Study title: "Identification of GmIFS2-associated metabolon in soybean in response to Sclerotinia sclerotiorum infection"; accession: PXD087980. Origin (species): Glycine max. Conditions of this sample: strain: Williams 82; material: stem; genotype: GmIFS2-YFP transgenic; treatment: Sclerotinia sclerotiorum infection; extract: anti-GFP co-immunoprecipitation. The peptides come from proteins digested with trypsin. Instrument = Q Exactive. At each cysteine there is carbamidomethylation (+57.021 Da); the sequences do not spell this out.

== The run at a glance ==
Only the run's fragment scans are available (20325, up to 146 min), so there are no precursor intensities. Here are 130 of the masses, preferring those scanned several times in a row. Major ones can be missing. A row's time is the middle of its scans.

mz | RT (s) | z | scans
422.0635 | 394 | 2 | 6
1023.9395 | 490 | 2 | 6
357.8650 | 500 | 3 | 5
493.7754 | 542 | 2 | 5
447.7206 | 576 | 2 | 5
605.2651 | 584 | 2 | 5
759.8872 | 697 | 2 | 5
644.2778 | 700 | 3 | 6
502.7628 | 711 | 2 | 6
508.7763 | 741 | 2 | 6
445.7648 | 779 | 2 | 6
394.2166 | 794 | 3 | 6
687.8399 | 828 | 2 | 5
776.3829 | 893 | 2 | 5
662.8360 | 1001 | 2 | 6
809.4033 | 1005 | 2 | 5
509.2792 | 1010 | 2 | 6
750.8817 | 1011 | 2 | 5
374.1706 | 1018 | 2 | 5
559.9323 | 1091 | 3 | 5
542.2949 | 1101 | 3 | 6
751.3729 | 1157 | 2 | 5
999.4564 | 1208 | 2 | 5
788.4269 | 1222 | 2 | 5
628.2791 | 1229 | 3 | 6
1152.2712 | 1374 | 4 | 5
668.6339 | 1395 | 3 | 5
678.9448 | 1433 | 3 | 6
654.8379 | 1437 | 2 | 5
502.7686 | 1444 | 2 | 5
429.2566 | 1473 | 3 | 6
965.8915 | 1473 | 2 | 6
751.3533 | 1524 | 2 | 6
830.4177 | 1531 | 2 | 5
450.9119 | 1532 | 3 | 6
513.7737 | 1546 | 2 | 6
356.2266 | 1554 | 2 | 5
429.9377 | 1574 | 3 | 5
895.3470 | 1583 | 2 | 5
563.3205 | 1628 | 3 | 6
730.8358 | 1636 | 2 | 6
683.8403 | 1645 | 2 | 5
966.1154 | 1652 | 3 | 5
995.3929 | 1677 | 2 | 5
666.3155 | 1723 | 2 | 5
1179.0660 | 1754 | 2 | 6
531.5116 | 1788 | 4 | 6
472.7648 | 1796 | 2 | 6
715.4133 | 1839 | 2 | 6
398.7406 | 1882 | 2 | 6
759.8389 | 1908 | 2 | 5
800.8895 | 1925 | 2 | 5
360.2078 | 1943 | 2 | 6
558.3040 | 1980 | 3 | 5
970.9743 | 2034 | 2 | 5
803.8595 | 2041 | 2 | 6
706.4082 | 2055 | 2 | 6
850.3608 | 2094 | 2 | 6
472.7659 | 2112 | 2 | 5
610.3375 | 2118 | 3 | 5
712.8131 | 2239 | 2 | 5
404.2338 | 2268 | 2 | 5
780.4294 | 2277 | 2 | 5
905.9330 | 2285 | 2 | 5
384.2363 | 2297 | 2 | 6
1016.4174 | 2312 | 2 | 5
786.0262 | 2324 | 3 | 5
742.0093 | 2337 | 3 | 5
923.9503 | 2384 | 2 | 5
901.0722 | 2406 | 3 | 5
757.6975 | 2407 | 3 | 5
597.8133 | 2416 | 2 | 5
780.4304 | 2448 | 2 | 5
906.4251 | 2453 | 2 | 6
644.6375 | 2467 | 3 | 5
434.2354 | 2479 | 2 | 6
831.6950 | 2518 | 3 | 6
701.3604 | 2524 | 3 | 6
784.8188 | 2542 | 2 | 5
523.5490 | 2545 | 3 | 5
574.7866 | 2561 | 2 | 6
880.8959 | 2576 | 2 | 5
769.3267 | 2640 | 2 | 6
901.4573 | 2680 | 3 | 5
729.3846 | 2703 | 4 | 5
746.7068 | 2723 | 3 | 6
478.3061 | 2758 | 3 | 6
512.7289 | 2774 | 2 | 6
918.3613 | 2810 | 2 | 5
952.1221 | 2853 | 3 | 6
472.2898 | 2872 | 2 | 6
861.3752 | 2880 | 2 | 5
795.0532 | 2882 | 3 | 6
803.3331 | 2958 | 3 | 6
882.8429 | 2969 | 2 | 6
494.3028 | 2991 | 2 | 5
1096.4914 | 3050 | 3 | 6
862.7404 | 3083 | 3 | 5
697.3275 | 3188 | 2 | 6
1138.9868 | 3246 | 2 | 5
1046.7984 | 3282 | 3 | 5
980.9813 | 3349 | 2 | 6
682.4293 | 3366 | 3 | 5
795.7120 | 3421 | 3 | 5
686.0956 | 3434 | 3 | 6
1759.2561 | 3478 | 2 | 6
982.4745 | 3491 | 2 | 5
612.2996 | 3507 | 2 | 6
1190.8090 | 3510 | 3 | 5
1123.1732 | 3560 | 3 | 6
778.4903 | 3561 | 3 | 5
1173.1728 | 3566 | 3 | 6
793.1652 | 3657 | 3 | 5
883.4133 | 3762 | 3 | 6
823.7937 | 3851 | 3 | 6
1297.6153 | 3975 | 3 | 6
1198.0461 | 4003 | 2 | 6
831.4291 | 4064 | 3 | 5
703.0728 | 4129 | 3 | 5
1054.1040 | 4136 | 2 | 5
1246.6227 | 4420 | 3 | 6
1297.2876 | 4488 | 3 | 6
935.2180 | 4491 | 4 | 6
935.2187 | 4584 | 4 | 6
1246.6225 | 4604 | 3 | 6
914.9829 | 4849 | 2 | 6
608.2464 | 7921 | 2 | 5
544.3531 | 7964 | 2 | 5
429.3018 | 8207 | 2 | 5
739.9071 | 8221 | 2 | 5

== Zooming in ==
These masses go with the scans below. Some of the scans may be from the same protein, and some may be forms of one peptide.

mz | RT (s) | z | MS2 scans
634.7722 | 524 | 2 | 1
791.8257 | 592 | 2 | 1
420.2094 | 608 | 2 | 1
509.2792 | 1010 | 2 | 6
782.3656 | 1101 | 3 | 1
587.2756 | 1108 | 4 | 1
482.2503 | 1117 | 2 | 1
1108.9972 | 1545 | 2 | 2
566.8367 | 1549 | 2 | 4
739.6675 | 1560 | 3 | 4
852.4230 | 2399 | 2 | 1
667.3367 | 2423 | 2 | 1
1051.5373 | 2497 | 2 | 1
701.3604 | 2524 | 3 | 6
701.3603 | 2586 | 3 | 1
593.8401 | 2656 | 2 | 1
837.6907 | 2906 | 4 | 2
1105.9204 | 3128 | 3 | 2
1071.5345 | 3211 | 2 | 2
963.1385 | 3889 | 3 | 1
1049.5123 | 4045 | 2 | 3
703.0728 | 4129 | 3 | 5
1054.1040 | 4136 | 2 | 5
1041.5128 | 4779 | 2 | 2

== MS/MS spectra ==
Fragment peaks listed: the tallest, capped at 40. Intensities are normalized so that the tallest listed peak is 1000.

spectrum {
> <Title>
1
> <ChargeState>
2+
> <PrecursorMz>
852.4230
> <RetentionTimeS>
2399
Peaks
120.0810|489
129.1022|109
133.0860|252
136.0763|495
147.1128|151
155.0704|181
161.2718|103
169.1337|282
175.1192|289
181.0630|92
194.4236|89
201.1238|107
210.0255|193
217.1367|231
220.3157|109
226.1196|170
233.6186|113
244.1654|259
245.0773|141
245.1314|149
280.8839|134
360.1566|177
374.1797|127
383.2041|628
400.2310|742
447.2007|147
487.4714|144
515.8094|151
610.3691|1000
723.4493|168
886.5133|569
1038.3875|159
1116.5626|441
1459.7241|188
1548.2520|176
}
Possible identities: {"LMDEVDDYIPIPQR": "99%"}
From: Elongation factor Tu, chloroplastic (TUFA, Q43467) (or a close relative)
Fragment ions: 610.3691 -> y5, 400.2310 -> y3, 383.2041 -> y3-NH3, 886.5133 -> y7, 136.0763 -> Y immonium, 1116.5626 -> y9, 175.1192 -> y1, 217.1367 -> a2, 1459.7241 -> y12, 360.1566 -> b3, 226.1196 -> int(PQ), 723.4493 -> y6, 245.1314 -> b2, 245.0773 -> int(DE)

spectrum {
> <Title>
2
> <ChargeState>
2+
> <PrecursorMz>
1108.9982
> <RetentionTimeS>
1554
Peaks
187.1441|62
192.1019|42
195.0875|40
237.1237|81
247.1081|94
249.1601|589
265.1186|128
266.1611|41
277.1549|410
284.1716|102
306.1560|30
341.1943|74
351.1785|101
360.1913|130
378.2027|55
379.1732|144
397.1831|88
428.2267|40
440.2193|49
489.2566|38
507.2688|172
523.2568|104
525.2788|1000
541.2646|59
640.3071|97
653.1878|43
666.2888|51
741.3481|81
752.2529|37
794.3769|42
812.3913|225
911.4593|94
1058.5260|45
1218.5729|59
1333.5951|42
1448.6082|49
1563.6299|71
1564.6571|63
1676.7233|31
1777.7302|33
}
Possible identities: {"YIYTIDDDCFVATDPSGHK": "99%"}
From: UDP-arabinopyranose mutase (LOC100783948, I1KWI0)
Fragment ions: 525.2788 -> y5, 249.1601 -> a2, 277.1549 -> b2, 812.3913 -> y8, 507.2688 -> y5-H2O, 379.1732 -> int(PSGH), 360.1913 -> int(IYT-H2O), 265.1186 -> int(YT), 523.2568 -> b4-H2O, 284.1716 -> y2, 640.3071 -> y6, 911.4593 -> y9, 247.1081 -> int(YT-H2O), 741.3481 -> y7, 237.1237 -> int(YT-CO), 341.1943 -> y3, 1563.6299 -> y14, 541.2646 -> b4, 1218.5729 -> y11, 378.2027 -> int(IYT), 1448.6082 -> y13, 440.2193 -> b3, 1058.5260 -> y10, 1333.5951 -> y12, 794.3769 -> y8-H2O, 266.1611 -> y2-H2O, 428.2267 -> y4, 195.0875 -> int(GH), 1676.7233 -> y15

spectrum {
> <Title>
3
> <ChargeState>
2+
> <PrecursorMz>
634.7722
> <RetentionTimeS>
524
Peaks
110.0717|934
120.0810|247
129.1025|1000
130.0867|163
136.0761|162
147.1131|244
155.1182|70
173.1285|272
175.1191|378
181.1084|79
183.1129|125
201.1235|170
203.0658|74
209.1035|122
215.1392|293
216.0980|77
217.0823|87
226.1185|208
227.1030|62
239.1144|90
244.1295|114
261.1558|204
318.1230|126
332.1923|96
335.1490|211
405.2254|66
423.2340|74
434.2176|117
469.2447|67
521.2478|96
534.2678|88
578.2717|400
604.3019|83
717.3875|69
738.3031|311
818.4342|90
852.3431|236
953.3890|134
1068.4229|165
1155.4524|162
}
Possible identities: {"LSDTNCGSVCR": "99%"}
From: Knottins-like domain-containing protein (LOC100798577, K7L949)
Fragment ions: 578.2717 -> y5, 175.1191 -> y1, 738.3031 -> y6, 173.1285 -> a2, 852.3431 -> y7, 335.1490 -> y2, 226.1185 -> int(GSV-H2O), 201.1235 -> b2, 1068.4229 -> y9, 1155.4524 -> y10, 953.3890 -> y8, 318.1230 -> y2-NH3, 183.1129 -> b2-H2O, 434.2176 -> y3, 244.1295 -> int(GSV), 521.2478 -> y4

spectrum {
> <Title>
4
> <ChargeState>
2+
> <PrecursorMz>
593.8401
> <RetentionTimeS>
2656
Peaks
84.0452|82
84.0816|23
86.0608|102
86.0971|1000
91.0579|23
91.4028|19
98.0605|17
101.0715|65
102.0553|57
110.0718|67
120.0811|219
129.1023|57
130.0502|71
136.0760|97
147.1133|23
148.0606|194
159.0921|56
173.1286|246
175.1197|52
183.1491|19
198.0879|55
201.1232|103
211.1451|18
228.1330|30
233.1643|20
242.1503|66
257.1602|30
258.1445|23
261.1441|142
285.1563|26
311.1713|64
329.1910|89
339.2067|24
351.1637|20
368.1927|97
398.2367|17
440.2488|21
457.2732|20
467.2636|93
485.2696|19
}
Possible identities: {"TVGAGVIQSIIE": "90%"}
From: Elongation factor Tu, chloroplastic (TUFA, Q43467) (or a close relative)
Fragment ions: 86.0971 -> L/I immonium, 173.1286 -> a2, 148.0606 -> y1, 261.1441 -> y2, 201.1232 -> b2, 368.1927 -> b5-H2O, 467.2636 -> b6-H2O, 84.0452 -> E-H2O immonium, 130.0502 -> y1-H2O, 242.1503 -> int(IQ), 101.0715 -> Q immonium, 311.1713 -> b4-H2O, 102.0553 -> E immonium, 228.1330 -> int(VGA), 285.1563 -> int(VGAG), 258.1445 -> b3, 457.2732 -> a6, 485.2696 -> b6, 398.2367 -> int(GVIQ)

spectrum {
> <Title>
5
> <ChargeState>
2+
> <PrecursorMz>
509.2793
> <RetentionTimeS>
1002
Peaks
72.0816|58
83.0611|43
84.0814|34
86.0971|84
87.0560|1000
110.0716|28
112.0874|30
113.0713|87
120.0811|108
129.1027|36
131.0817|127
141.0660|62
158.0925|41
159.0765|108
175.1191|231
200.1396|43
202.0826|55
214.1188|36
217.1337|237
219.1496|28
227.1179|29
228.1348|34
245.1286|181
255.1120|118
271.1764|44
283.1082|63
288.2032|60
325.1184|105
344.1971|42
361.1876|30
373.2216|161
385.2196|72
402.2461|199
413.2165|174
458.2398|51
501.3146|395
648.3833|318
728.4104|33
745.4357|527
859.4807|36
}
Possible identities: {"ASNPFVNLR": "99%"}
From: UDP-arabinopyranose mutase (LOC100783948, I1KWI0)
Fragment ions: 87.0560 -> N immonium, 745.4357 -> y6, 501.3146 -> y4, 648.3833 -> y5, 217.1337 -> int(PF-CO), 175.1191 -> y1, 402.2461 -> y3, 245.1286 -> int(PF), 373.2216 -> y6²⁺, 131.0817 -> a2, 255.1120 -> b3-H2O, 159.0765 -> b2, 120.0811 -> F immonium, 86.0971 -> L/I immonium, 385.2196 -> y3-NH3, 141.0660 -> b2-H2O, 288.2032 -> y2, 72.0816 -> V immonium, 202.0826 -> int(SN), 458.2398 -> int(NPFV), 271.1764 -> y2-NH3, 200.1396 -> int(NL-CO), 344.1971 -> int(PFV), 158.0925 -> y1-NH3, 859.4807 -> y7, 214.1188 -> int(VN), 228.1348 -> int(NL), 728.4104 -> y6-NH3, 112.0874 -> R-NH3 immonium, 361.1876 -> int(FVN)

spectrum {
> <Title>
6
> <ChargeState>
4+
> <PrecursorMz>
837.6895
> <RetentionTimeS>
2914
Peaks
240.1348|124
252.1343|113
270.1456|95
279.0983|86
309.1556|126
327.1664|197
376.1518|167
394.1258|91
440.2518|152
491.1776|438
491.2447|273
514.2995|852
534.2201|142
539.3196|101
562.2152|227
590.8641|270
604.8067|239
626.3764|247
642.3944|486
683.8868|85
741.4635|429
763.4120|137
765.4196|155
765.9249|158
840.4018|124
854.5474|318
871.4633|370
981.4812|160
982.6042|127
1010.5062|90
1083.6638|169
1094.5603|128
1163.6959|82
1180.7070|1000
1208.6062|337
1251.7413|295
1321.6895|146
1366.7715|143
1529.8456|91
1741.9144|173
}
Possible identities: {"EGVPTAVSHGLW[Dioxidation]LNIPDYDAPTQLVKPLER": "30%"}
From: UDP-arabinopyranose mutase (LOC100783948, I1KWI0), if the peptide is right
Fragment ions: 1180.7070 -> y10, 514.2995 -> y4, 642.3944 -> y5, 491.1776 -> int(PDYD), 741.4635 -> y6, 871.4633 -> y15²⁺, 854.5474 -> y7, 1251.7413 -> y11, 626.3764 -> y11²⁺, 562.2152 -> int(PDYDA), 327.1664 -> int(PTQ), 1741.9144 -> y15, 1083.6638 -> y9, 376.1518 -> int(PDY), 765.9249 -> y13²⁺ isotope, 765.4196 -> y13²⁺, 440.2518 -> int(PTQL), 1366.7715 -> y12, 982.6042 -> y8, 309.1556 -> int(PTQ-H2O), 252.1343 -> int(PTA-H2O), 539.3196 -> int(PTQLV), 270.1456 -> int(PTA), 394.1258 -> int(DYD), 1529.8456 -> y13, 279.0983 -> int(DY), 683.8868 -> y12²⁺

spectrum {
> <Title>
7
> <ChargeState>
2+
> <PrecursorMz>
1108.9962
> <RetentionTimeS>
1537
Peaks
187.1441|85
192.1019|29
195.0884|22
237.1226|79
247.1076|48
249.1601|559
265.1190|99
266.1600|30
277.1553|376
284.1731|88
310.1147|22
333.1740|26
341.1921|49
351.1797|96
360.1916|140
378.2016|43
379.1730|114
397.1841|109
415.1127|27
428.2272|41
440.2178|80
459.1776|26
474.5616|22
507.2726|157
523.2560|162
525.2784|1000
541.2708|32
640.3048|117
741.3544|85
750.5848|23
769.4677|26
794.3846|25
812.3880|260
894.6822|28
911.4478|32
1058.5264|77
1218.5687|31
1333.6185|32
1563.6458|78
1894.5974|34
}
Same precursor as scan 2 and at about the same time. The peaks in common include scan 2's y5, y6, y7, y8, y9, y10, y11 and y14.
Possible identities: {"YIYTIDDDCFVATDPSGHK": "99%"}
From: UDP-arabinopyranose mutase (LOC100783948, I1KWI0)
Fragment ions: 525.2784 -> y5, 249.1601 -> a2, 277.1553 -> b2, 812.3880 -> y8, 523.2560 -> b4-H2O, 507.2726 -> y5-H2O, 360.1916 -> int(IYT-H2O), 640.3048 -> y6, 379.1730 -> int(PSGH), 265.1190 -> int(YT), 284.1731 -> y2, 741.3544 -> y7, 440.2178 -> b3, 237.1226 -> int(YT-CO), 1563.6458 -> y14, 1058.5264 -> y10, 341.1921 -> y3, 247.1076 -> int(YT-H2O), 378.2016 -> int(IYT), 428.2272 -> y4, 541.2708 -> b4, 911.4478 -> y9, 1218.5687 -> y11, 266.1600 -> y2-H2O, 794.3846 -> y8-H2O, 195.0884 -> int(GH)

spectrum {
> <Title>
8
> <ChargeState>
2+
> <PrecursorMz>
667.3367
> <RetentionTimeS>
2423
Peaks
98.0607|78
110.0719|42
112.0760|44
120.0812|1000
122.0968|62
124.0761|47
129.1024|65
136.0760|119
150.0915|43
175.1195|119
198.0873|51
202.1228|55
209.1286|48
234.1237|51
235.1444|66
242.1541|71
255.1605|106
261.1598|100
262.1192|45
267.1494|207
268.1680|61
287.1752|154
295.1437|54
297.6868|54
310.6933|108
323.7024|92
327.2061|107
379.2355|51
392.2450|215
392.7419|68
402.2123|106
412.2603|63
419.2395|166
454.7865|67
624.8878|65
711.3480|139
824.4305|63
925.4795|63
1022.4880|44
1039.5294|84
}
Possible identities: {"FFNTLYEPFR": "99%"}
From: UDP-arabinopyranose mutase (LOC100783948, I1KWI0)
Fragment ions: 120.0812 -> F immonium, 267.1494 -> a2, 419.2395 -> y3, 711.3480 -> y5, 175.1195 -> y1, 136.0760 -> Y immonium, 402.2123 -> y3-NH3, 1039.5294 -> y8, 824.4305 -> y6, 925.4795 -> y7, 295.1437 -> b2, 234.1237 -> int(FN-CO), 262.1192 -> int(FN), 1022.4880 -> y8-NH3

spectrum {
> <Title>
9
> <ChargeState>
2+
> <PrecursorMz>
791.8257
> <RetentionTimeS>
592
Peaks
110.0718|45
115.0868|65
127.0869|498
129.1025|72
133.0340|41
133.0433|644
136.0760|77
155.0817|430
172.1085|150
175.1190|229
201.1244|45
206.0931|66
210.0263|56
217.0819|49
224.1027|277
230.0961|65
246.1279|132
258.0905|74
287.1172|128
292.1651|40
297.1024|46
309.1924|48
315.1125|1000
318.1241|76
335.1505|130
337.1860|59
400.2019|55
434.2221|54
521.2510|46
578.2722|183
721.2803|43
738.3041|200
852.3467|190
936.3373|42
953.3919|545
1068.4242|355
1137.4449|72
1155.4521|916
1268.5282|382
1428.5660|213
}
Relative to scan 3, this peptide measures about 314.11 Da heavier. Shared peaks include scan 3's y3, y4, y5, y6, y7, y8, y9 and y10.
Possible identities: {"GPCLSDTNCGSVCR": "99%"}
From: Knottins-like domain-containing protein (LOC100798577, K7L949)
Fragment ions: 315.1125 -> b3, 1155.4521 -> y10, 133.0433 -> C(cam) immonium, 953.3919 -> y8, 127.0869 -> a2, 155.0817 -> b2, 1268.5282 -> y11, 1068.4242 -> y9, 175.1190 -> y1, 1428.5660 -> y12, 738.3041 -> y6, 852.3467 -> y7, 578.2722 -> y5, 335.1505 -> y2, 287.1172 -> a3, 318.1241 -> y2-NH3, 258.0905 -> int(PC), 1137.4449 -> y10-H2O, 230.0961 -> int(PC-CO), 434.2221 -> y3, 217.0819 -> int(DT), 521.2510 -> y4, 297.1024 -> b3-H2O, 201.1244 -> int(LS), 721.2803 -> y6-NH3

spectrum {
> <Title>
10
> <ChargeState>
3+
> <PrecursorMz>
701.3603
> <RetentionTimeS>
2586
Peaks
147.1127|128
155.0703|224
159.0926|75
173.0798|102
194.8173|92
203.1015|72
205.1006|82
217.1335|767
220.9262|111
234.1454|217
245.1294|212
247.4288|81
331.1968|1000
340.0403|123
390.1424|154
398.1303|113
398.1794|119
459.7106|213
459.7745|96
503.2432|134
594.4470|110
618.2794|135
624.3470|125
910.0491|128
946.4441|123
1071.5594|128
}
Possible identities: {"PFFEPYHLIIVQDGDPSK": "90%"}
From: UDP-arabinopyranose mutase (LOC100783948, I1KWI0)
Fragment ions: 331.1968 -> y3, 217.1335 -> a2, 234.1454 -> y2, 459.7106 -> b7²⁺, 245.1294 -> b2, 618.2794 -> y6, 503.2432 -> y5, 147.1127 -> y1, 1071.5594 -> y10, 624.3470 -> int(PYHLI), 398.1794 -> int(PYH)

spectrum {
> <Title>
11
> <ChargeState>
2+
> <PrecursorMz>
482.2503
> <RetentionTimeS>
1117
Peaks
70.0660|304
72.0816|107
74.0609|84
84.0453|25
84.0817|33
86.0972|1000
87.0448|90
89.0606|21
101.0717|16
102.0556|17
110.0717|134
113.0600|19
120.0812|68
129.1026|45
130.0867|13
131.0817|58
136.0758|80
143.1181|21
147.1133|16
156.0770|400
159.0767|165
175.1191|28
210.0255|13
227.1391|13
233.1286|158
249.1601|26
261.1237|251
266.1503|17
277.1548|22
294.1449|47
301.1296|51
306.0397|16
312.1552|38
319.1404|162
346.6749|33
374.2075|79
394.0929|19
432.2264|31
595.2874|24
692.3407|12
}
Possible identities: {"TGLPYIYH": "99%"}
From: UDP-arabinopyranose mutase (LOC100783948, I1KWI0)
Fragment ions: 86.0972 -> L/I immonium, 156.0770 -> y1, 70.0660 -> P immonium, 261.1237 -> int(PY), 159.0767 -> b2, 319.1404 -> y2, 233.1286 -> int(PY-CO), 110.0717 -> H immonium, 74.0609 -> a1, 136.0758 -> Y immonium, 374.2075 -> int(LPY), 131.0817 -> a2, 301.1296 -> y2-H2O, 346.6749 -> y5²⁺, 432.2264 -> y3, 249.1601 -> int(YI-CO), 595.2874 -> y4, 277.1548 -> int(YI), 692.3407 -> y5

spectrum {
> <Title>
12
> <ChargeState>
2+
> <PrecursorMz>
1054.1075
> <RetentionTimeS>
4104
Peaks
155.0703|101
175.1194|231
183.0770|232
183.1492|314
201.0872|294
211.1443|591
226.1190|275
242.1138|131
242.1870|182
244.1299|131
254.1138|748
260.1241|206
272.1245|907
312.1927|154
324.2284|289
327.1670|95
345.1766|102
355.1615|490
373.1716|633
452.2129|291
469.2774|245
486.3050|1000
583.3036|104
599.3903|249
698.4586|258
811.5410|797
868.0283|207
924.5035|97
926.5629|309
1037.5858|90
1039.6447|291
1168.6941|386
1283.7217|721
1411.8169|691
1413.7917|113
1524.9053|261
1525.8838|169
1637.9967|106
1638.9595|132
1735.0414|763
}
Possible identities: {"[Acetyl]-ASATPLLKDELDIVIPTIR": "99%"}
From: UDP-arabinopyranose mutase (LOC100783948, I1KWI0)
Fragment ions: 486.3050 -> y4, 272.1245 -> b3, 811.5410 -> y7, 1735.0414 -> y15, 254.1138 -> b3-H2O, 1283.7217 -> y11, 1411.8169 -> y12, 373.1716 -> b4, 211.1443 -> int(PL), 355.1615 -> b4-H2O, 1168.6941 -> y10, 183.1492 -> int(PL-CO), 926.5629 -> y8, 201.0872 -> b2, 452.2129 -> b5-H2O, 1039.6447 -> y9, 324.2284 -> int(PLL), 1524.9053 -> y13, 698.4586 -> y6, 599.3903 -> y5, 469.2774 -> y4-NH3, 183.0770 -> b2-H2O, 175.1194 -> y1, 868.0283 -> y15²⁺, 260.1241 -> int(SAT), 242.1870 -> int(LK), 312.1927 -> int(TPL), 244.1299 -> a3, 242.1138 -> int(SAT-H2O), 1637.9967 -> y14, 583.3036 -> b6, 345.1766 -> a4

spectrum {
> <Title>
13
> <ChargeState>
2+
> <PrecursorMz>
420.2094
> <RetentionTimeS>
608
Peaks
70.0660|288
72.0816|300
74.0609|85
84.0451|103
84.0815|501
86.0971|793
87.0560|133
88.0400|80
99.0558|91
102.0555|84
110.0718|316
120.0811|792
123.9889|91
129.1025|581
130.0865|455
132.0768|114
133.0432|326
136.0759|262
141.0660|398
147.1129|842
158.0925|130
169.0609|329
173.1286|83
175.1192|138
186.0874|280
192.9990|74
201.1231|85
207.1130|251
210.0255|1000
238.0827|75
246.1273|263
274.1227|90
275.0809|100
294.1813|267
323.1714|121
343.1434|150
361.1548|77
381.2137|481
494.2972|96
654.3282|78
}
Possible identities: {"ANCISFK": "99%"}
From: UDP-arabinopyranose mutase (LOC100783948, I1KWI0)
Fragment ions: 147.1129 -> y1, 86.0971 -> L/I immonium, 120.0811 -> F immonium, 129.1025 -> y1-H2O, 84.0815 -> K-NH3 immonium, 381.2137 -> y3, 130.0865 -> y1-NH3, 169.0609 -> b2-NH3, 133.0432 -> C(cam) immonium, 186.0874 -> b2, 294.1813 -> y2, 246.1273 -> int(CI-CO), 343.1434 -> int(CIS-H2O), 87.0560 -> N immonium, 158.0925 -> a2, 275.0809 -> int(NC), 494.2972 -> y4, 274.1227 -> int(CI), 201.1231 -> int(IS), 173.1286 -> int(IS-CO), 654.3282 -> y5, 361.1548 -> int(CIS)

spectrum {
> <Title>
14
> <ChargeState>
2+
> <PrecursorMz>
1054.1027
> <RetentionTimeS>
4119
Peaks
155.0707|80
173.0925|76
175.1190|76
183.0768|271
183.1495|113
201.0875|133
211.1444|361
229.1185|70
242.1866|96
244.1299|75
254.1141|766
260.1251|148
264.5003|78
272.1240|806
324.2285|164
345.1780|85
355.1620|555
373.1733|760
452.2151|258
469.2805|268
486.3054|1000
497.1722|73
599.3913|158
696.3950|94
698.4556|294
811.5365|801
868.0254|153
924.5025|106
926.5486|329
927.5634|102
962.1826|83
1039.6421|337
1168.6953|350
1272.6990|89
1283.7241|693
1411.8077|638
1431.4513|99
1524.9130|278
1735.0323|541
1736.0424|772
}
Same precursor as scan 12 and at about the same time. Recurring here: that scan's y7, y9, y10, y11, y12, y13, y15 and y15²⁺.
Possible identities: {"[Acetyl]-ASATPLLKDELDIVIPTIR": "99%"}
From: UDP-arabinopyranose mutase (LOC100783948, I1KWI0)
Fragment ions: 486.3054 -> y4, 272.1240 -> b3, 811.5365 -> y7, 1736.0424 -> y15 isotope, 254.1141 -> b3-H2O, 373.1733 -> b4, 1283.7241 -> y11, 1411.8077 -> y12, 355.1620 -> b4-H2O, 1735.0323 -> y15, 211.1444 -> int(PL), 1168.6953 -> y10, 1039.6421 -> y9, 698.4556 -> y6, 1524.9130 -> y13, 183.0768 -> b2-H2O, 469.2805 -> y4-NH3, 452.2151 -> b5-H2O, 324.2285 -> int(PLL), 599.3913 -> y5, 868.0254 -> y15²⁺, 260.1251 -> int(SAT), 201.0875 -> b2, 183.1495 -> int(PL-CO), 242.1866 -> int(LK), 696.3950 -> b7, 345.1780 -> a4, 175.1190 -> y1, 173.0925 -> a2, 244.1299 -> a3, 229.1185 -> int(LD)

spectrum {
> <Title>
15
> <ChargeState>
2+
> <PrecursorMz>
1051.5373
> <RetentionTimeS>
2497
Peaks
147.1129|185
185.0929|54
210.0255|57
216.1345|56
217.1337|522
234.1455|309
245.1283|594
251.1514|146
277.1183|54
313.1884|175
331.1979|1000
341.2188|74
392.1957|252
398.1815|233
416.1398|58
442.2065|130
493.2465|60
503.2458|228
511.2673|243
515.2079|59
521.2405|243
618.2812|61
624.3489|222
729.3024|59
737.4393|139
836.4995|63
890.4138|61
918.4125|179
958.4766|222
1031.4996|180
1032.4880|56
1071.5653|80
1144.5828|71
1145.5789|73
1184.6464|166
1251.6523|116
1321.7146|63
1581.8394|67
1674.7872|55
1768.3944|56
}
Same neutral mass as scan 10, at another charge. Recurring here: that scan's b2, y1, y2, y3, y5 and y10.
Possible identities: {"PFFEPYHLIIVQDGDPSK": "99%"}
From: UDP-arabinopyranose mutase (LOC100783948, I1KWI0)
Fragment ions: 331.1979 -> y3, 245.1283 -> b2, 217.1337 -> a2, 234.1455 -> y2, 392.1957 -> b3, 511.2673 -> int(PYHL), 521.2405 -> b4, 398.1815 -> int(PYH), 503.2458 -> y5, 624.3489 -> int(PYHLI), 958.4766 -> y9, 147.1129 -> y1, 1031.4996 -> b8, 918.4125 -> b7, 313.1884 -> y3-H2O, 1184.6464 -> y11, 251.1514 -> int(HL), 737.4393 -> int(PYHLII), 1071.5653 -> y10, 341.2188 -> int(IVQ), 1145.5789 -> b9 isotope, 1144.5828 -> b9, 1581.8394 -> y14, 1321.7146 -> y12, 890.4138 -> a7, 493.2465 -> a4, 729.3024 -> y7-NH3, 416.1398 -> int(QDGD), 216.1345 -> y2-H2O, 277.1183 -> int(FE), 185.0929 -> int(PS)

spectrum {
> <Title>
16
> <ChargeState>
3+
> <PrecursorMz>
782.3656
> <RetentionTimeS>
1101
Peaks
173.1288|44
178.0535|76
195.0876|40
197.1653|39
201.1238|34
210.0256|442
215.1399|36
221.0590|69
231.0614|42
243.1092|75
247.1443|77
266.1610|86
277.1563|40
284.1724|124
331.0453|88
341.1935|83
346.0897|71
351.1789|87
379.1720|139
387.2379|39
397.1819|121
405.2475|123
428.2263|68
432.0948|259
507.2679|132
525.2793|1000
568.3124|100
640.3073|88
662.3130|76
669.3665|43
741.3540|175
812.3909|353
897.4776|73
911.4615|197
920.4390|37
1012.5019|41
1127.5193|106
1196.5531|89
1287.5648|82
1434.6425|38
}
Against scan 2, the neutral mass is about 128.09 Da heavier. Shared peaks include that scan's y2, y3, y4, y5, y6, y7, y8 and y9. Moved by the same mass: that scan's b2 to 405.2475 (b3 here), b3 to 568.3124 (b4 here), b4 to 669.3665 (b5 here).
Possible identities: {"KYIYTIDDDCFVATDPSGHK": "99%"}
From: UDP-arabinopyranose mutase (LOC100783948, I1KWI0)
Fragment ions: 525.2793 -> y5, 812.3909 -> y8, 911.4615 -> y9, 741.3540 -> y7, 379.1720 -> int(PSGH), 507.2679 -> y5-H2O, 284.1724 -> y2, 405.2475 -> b3, 1127.5193 -> b9, 568.3124 -> b4, 640.3073 -> y6, 266.1610 -> y2-H2O, 341.1935 -> y3, 1287.5648 -> b10, 247.1443 -> int(FV), 897.4776 -> b7, 346.0897 -> int(DDD), 428.2263 -> y4, 669.3665 -> b5, 231.0614 -> int(DD), 1012.5019 -> b8, 195.0876 -> int(GH), 277.1563 -> int(YI), 387.2379 -> b3-H2O, 215.1399 -> int(TI)

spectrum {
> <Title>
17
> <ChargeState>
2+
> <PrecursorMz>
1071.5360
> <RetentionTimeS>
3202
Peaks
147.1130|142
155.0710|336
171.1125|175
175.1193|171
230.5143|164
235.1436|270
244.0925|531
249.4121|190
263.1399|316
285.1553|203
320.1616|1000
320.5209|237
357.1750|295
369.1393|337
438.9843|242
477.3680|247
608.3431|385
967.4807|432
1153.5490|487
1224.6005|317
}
Possible identities: no peptide assigned

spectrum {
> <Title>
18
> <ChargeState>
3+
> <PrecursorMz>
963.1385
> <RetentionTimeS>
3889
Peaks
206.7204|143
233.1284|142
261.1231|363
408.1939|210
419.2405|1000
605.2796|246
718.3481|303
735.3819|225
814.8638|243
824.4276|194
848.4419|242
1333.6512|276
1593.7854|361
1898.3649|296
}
Possible identities: {"QHIENLLCPSTPYFFNTLYEPFR selected as M+1": "60%"}
From: UDP-arabinopyranose mutase (LOC100783948, I1KWI0), if the peptide is right
Fragment ions: 419.2405 -> y3, 261.1231 -> int(PY), 1593.7854 -> y12, 718.3481 -> b6-NH3, 1333.6512 -> y10, 605.2796 -> b5-NH3, 735.3819 -> b6, 408.1939 -> int(PYF), 824.4276 -> y6, 233.1284 -> int(PY-CO)

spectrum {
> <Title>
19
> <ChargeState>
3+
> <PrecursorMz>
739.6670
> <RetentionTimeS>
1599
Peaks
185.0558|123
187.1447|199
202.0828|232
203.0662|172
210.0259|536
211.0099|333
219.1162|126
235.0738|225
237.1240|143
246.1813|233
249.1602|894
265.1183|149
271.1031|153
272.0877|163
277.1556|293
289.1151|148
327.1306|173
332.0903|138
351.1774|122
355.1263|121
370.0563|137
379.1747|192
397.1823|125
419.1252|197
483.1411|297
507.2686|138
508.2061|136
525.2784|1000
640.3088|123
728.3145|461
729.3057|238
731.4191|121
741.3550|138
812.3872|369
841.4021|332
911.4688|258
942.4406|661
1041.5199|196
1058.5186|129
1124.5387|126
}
Same neutral mass as scan 7, in a different charge state. Shared peaks include that scan's b2, y5, y6, y7, y8, y9 and y10.
Possible identities: {"YIYTIDDDCFVATDPSGHK": "90%"}
From: UDP-arabinopyranose mutase (LOC100783948, I1KWI0)
Fragment ions: 525.2784 -> y5, 249.1602 -> a2, 812.3872 -> y8, 277.1556 -> b2, 911.4688 -> y9, 1041.5199 -> y10-NH3, 379.1747 -> int(PSGH), 507.2686 -> y5-H2O, 741.3550 -> y7, 1058.5186 -> y10, 640.3088 -> y6

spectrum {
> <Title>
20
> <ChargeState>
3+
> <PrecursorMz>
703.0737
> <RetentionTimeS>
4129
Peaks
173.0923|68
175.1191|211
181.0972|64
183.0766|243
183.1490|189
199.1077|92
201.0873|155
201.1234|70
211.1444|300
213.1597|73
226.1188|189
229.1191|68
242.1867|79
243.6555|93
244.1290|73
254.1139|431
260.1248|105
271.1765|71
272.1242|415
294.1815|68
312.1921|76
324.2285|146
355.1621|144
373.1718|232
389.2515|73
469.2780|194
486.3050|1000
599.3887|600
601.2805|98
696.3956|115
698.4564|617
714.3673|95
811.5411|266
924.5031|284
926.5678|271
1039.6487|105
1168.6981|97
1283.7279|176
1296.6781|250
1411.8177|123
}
The same neutral mass as scan 12, in a different charge state and at about the same time. The peaks in common include that scan's y5, y6, y7, y8, y9, y10, y11 and y12.
Possible identities: {"[Acetyl]-ASATPLLKDELDIVIPTIR": "99%"}
From: UDP-arabinopyranose mutase (LOC100783948, I1KWI0)
Fragment ions: 486.3050 -> y4, 698.4564 -> y6, 599.3887 -> y5, 254.1139 -> b3-H2O, 272.1242 -> b3, 211.1444 -> int(PL), 926.5678 -> y8, 811.5411 -> y7, 1296.6781 -> b12, 183.0766 -> b2-H2O, 373.1718 -> b4, 175.1191 -> y1, 469.2780 -> y4-NH3, 183.1490 -> int(PL-CO), 1283.7279 -> y11, 201.0873 -> b2, 324.2285 -> int(PLL), 355.1621 -> b4-H2O, 1411.8177 -> y12, 696.3956 -> b7, 1039.6487 -> y9, 260.1248 -> int(SAT), 1168.6981 -> y10, 243.6555 -> y4²⁺, 199.1077 -> int(TP), 242.1867 -> int(LK), 312.1921 -> int(TPL), 213.1597 -> int(IV), 244.1290 -> a3, 389.2515 -> y3, 271.1765 -> y2-NH3, 201.1234 -> int(LD-CO), 294.1815 -> int(TPL-H2O), 229.1191 -> int(LD), 173.0923 -> a2, 181.0972 -> int(TP-H2O)

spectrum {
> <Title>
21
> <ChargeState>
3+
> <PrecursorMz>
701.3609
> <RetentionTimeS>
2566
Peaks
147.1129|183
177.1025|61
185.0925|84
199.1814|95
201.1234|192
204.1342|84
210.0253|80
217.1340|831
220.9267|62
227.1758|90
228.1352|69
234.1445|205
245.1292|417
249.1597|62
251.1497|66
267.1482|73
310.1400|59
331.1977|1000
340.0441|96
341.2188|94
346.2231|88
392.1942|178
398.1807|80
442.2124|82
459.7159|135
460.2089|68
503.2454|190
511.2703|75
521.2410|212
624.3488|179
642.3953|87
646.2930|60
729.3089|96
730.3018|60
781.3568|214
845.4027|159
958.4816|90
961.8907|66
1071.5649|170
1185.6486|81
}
Same neutral mass as scan 15, at another charge. Recurring here: that scan's b3, b4, y1, y2, y3, y5, y9 and y10.
Possible identities: {"PFFEPYHLIIVQDGDPSK": "99%"}
From: UDP-arabinopyranose mutase (LOC100783948, I1KWI0)
Fragment ions: 331.1977 -> y3, 217.1340 -> a2, 245.1292 -> b2, 781.3568 -> b6, 521.2410 -> b4, 234.1445 -> y2, 503.2454 -> y5, 147.1129 -> y1, 624.3488 -> int(PYHLI), 392.1942 -> b3, 1071.5649 -> y10, 845.4027 -> y8, 459.7159 -> b7²⁺, 729.3089 -> y7-NH3, 199.1814 -> int(LI-CO), 341.2188 -> int(IVQ), 227.1758 -> int(LI), 958.4816 -> y9, 185.0925 -> int(PS), 398.1807 -> int(PYH), 511.2703 -> int(PYHL), 228.1352 -> int(VQ), 251.1497 -> int(HL)

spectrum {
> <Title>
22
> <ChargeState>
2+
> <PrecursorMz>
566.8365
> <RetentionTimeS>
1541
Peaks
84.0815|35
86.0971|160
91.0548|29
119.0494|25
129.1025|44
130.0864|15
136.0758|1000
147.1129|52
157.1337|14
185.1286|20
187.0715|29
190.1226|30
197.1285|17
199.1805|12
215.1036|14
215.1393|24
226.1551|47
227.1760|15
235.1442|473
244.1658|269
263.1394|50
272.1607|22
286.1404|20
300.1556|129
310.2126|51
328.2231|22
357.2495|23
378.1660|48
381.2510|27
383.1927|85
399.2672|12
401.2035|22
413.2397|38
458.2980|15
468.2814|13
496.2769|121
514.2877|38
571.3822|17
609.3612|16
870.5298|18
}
Possible identities: {"YVDAILTIPK": "99%"}
From: UDP-arabinopyranose mutase (LOC100783948, I1KWI0)
Fragment ions: 136.0758 -> Y immonium, 235.1442 -> a2, 244.1658 -> y2, 86.0971 -> L/I immonium, 300.1556 -> int(DAI), 147.1129 -> y1, 310.2126 -> int(ILT-H2O), 263.1394 -> b2, 378.1660 -> b3, 226.1551 -> y2-H2O, 129.1025 -> y1-H2O, 413.2397 -> int(DAIL), 84.0815 -> K-NH3 immonium, 187.0715 -> int(DA), 215.1393 -> int(LT), 357.2495 -> y3, 328.2231 -> int(ILT), 286.1404 -> int(VDA), 185.1286 -> int(AI), 870.5298 -> y8, 571.3822 -> y5, 197.1285 -> int(LT-H2O), 130.0864 -> y1-NH3, 458.2980 -> y4, 227.1760 -> int(IL), 215.1036 -> int(VD), 157.1337 -> int(AI-CO), 199.1805 -> int(IL-CO)

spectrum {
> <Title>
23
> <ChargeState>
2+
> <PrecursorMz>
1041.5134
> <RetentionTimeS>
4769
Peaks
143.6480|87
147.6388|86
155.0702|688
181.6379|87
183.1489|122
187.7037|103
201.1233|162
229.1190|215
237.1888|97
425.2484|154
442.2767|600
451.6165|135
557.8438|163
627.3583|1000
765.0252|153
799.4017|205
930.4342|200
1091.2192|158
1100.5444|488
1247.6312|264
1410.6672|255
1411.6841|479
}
Possible identities: {"DLIGAAMYFGLMGDGQPIGR": "90%"}
From: UDP-arabinopyranose mutase (LOC100783948, I1KWI0)
Fragment ions: 627.3583 -> y6, 442.2767 -> y4, 1100.5444 -> y11, 1247.6312 -> y12, 1410.6672 -> y13, 229.1190 -> b2, 799.4017 -> y8, 930.4342 -> y9, 201.1233 -> a2, 425.2484 -> y4-NH3

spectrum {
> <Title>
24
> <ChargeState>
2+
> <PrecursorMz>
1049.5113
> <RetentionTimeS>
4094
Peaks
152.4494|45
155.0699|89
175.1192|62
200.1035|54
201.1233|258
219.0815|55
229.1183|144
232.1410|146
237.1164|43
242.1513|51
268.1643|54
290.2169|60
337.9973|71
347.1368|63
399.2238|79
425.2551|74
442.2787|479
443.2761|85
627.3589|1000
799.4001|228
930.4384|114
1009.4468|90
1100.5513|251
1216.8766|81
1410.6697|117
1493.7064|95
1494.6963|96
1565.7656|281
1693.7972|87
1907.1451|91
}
Against scan 23, this peptide measures about 16.00 Da heavier. Shared peaks include scan 23's b2, y4, y6, y8, y9, y11 and y13.
Possible identities: {"DLIGAAM[Oxidation]YFGLMGDGQPIGR": "99%"}
From: UDP-arabinopyranose mutase (LOC100783948, I1KWI0)
Fragment ions: 627.3589 -> y6, 442.2787 -> y4, 201.1233 -> a2, 1100.5513 -> y11, 799.4001 -> y8, 232.1410 -> y2, 229.1183 -> b2, 1410.6697 -> y13, 930.4384 -> y9, 399.2238 -> b4, 425.2551 -> y4-NH3, 347.1368 -> int(GAAM[Oxidation]), 175.1192 -> y1, 219.0815 -> int(AM[Oxidation]), 200.1035 -> int(GAA), 268.1643 -> int(PIG), 242.1513 -> int(IGA)

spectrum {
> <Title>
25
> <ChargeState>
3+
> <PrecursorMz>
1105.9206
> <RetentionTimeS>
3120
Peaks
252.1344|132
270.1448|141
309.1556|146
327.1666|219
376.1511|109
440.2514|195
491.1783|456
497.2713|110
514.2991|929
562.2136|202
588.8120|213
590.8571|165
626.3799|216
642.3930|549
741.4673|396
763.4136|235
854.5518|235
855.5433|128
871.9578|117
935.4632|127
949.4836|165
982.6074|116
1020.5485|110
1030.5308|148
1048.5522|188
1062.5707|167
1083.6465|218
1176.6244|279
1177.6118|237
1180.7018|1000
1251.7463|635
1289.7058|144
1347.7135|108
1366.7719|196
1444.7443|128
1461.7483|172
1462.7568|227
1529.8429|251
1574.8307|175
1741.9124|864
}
Possible identities: {"EGVPTAVSHGLWLNIPDYDAPTQLVKPLER": "99%"}
From: UDP-arabinopyranose mutase (LOC100783948, I1KWI0)
Fragment ions: 1180.7018 -> y10, 514.2991 -> y4, 1741.9124 -> y15, 1251.7463 -> y11, 642.3930 -> y5, 491.1783 -> int(PDYD), 741.4673 -> y6, 1529.8429 -> y13, 854.5518 -> y7, 1462.7568 -> b14 isotope, 327.1666 -> int(PTQ), 1083.6465 -> y9, 626.3799 -> y11²⁺, 562.2136 -> int(PDYDA), 1366.7719 -> y12, 440.2514 -> int(PTQL), 1048.5522 -> b11, 1574.8307 -> b15, 1461.7483 -> b14, 590.8571 -> y10²⁺, 1030.5308 -> b11-H2O, 309.1556 -> int(PTQ-H2O), 270.1448 -> int(PTA), 252.1344 -> int(PTA-H2O), 1444.7443 -> b14-NH3, 935.4632 -> b10, 982.6074 -> y8, 497.2713 -> y4-NH3, 1020.5485 -> a11, 376.1511 -> int(PDY), 1347.7135 -> b13

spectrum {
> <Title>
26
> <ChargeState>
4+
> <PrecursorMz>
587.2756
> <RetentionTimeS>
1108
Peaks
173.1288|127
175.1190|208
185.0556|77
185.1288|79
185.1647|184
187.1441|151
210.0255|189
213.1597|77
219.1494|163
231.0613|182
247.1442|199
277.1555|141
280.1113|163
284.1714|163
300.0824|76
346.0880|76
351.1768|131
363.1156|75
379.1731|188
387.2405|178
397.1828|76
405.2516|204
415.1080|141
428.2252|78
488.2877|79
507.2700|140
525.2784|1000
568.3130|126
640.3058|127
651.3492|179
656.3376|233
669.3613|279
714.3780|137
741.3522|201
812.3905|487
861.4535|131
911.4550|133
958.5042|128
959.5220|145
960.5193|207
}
Possible identities: {"KYIYTIDDDCFVATDPSGHK selected as M+1": "99%"}
From: UDP-arabinopyranose mutase (LOC100783948, I1KWI0)
Fragment ions: 525.2784 -> y5, 812.3905 -> y8, 669.3613 -> b5, 405.2516 -> b3, 741.3522 -> y7, 247.1442 -> int(FV), 379.1731 -> int(PSGH), 231.0613 -> int(DD), 651.3492 -> b5-H2O, 387.2405 -> b3-H2O, 219.1494 -> int(FV-CO), 284.1714 -> y2, 277.1555 -> int(YI), 507.2700 -> y5-H2O, 911.4550 -> y9, 640.3058 -> y6, 568.3130 -> b4, 428.2252 -> y4, 346.0880 -> int(DDD)

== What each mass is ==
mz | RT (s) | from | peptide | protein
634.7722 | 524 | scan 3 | LSDTNCGSVCR | Knottins-like domain-containing protein (K7L949)
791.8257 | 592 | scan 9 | GPCLSDTNCGSVCR | Knottins-like domain-containing protein (K7L949)
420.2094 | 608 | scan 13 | ANCISFK | UDP-arabinopyranose mutase (I1KWI0)
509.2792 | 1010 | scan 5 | ASNPFVNLR | UDP-arabinopyranose mutase (I1KWI0)
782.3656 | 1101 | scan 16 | KYIYTIDDDCFVATDPSGHK | UDP-arabinopyranose mutase (I1KWI0)
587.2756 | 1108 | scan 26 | KYIYTIDDDCFVATDPSGHK selected as M+1 | UDP-arabinopyranose mutase (I1KWI0)
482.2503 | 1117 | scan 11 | TGLPYIYH | UDP-arabinopyranose mutase (I1KWI0)
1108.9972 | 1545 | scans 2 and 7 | YIYTIDDDCFVATDPSGHK | UDP-arabinopyranose mutase (I1KWI0)
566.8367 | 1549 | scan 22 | YVDAILTIPK | UDP-arabinopyranose mutase (I1KWI0)
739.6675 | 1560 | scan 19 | YIYTIDDDCFVATDPSGHK | UDP-arabinopyranose mutase (I1KWI0)
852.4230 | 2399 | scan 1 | LMDEVDDYIPIPQR | TUFA (or a close relative)
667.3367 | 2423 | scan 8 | FFNTLYEPFR | UDP-arabinopyranose mutase (I1KWI0)
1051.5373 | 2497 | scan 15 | PFFEPYHLIIVQDGDPSK | UDP-arabinopyranose mutase (I1KWI0)
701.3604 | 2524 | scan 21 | PFFEPYHLIIVQDGDPSK | UDP-arabinopyranose mutase (I1KWI0)
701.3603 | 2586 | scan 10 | PFFEPYHLIIVQDGDPSK | UDP-arabinopyranose mutase (I1KWI0)
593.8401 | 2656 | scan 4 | TVGAGVIQSIIE | TUFA (or a close relative)
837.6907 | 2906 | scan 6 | EGVPTAVSHGLW[Dioxidation]LNIPDYDAPTQLVKPLER (only a guess) | UDP-arabinopyranose mutase (I1KWI0), if the peptide is right
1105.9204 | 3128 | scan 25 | EGVPTAVSHGLWLNIPDYDAPTQLVKPLER | UDP-arabinopyranose mutase (I1KWI0)
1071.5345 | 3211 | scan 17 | unassigned | -
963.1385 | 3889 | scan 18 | QHIENLLCPSTPYFFNTLYEPFR selected as M+1 (uncertain) | UDP-arabinopyranose mutase (I1KWI0), if the peptide is right
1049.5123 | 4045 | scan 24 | DLIGAAM[Oxidation]YFGLMGDGQPIGR | UDP-arabinopyranose mutase (I1KWI0)
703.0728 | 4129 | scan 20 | [Acetyl]-ASATPLLKDELDIVIPTIR | UDP-arabinopyranose mutase (I1KWI0)
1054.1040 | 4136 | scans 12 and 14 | [Acetyl]-ASATPLLKDELDIVIPTIR | UDP-arabinopyranose mutase (I1KWI0)
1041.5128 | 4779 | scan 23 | DLIGAAMYFGLMGDGQPIGR | UDP-arabinopyranose mutase (I1KWI0)

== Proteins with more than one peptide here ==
- Scans 1 and 4: 2 peptides of Elongation factor Tu, chloroplastic (TUFA, Q43467). These scans cover residues 272-285 and 468-479 of its 479 residues. Each could also come from a close relative.
- Scans 2, 5, 7, 8, 10, 11, 12, 13, 14, 15, 16, 19, 20, 21, 22, 23, 24, 25 and 26: 11 peptides of UDP-arabinopyranose mutase (LOC100783948, I1KWI0). These scans cover residues 2-20, 30-47, 73-79, 94-113, 132-141, 156-185, 189-198, 214-233, 256-263 and 266-274 of its 353 residues. Scans 6 and 18 may belong here too.
- Scans 3 and 9: 2 peptides of Knottins-like domain-containing protein (LOC100798577, K7L949). These scans cover residues 43-56 of its 127 residues.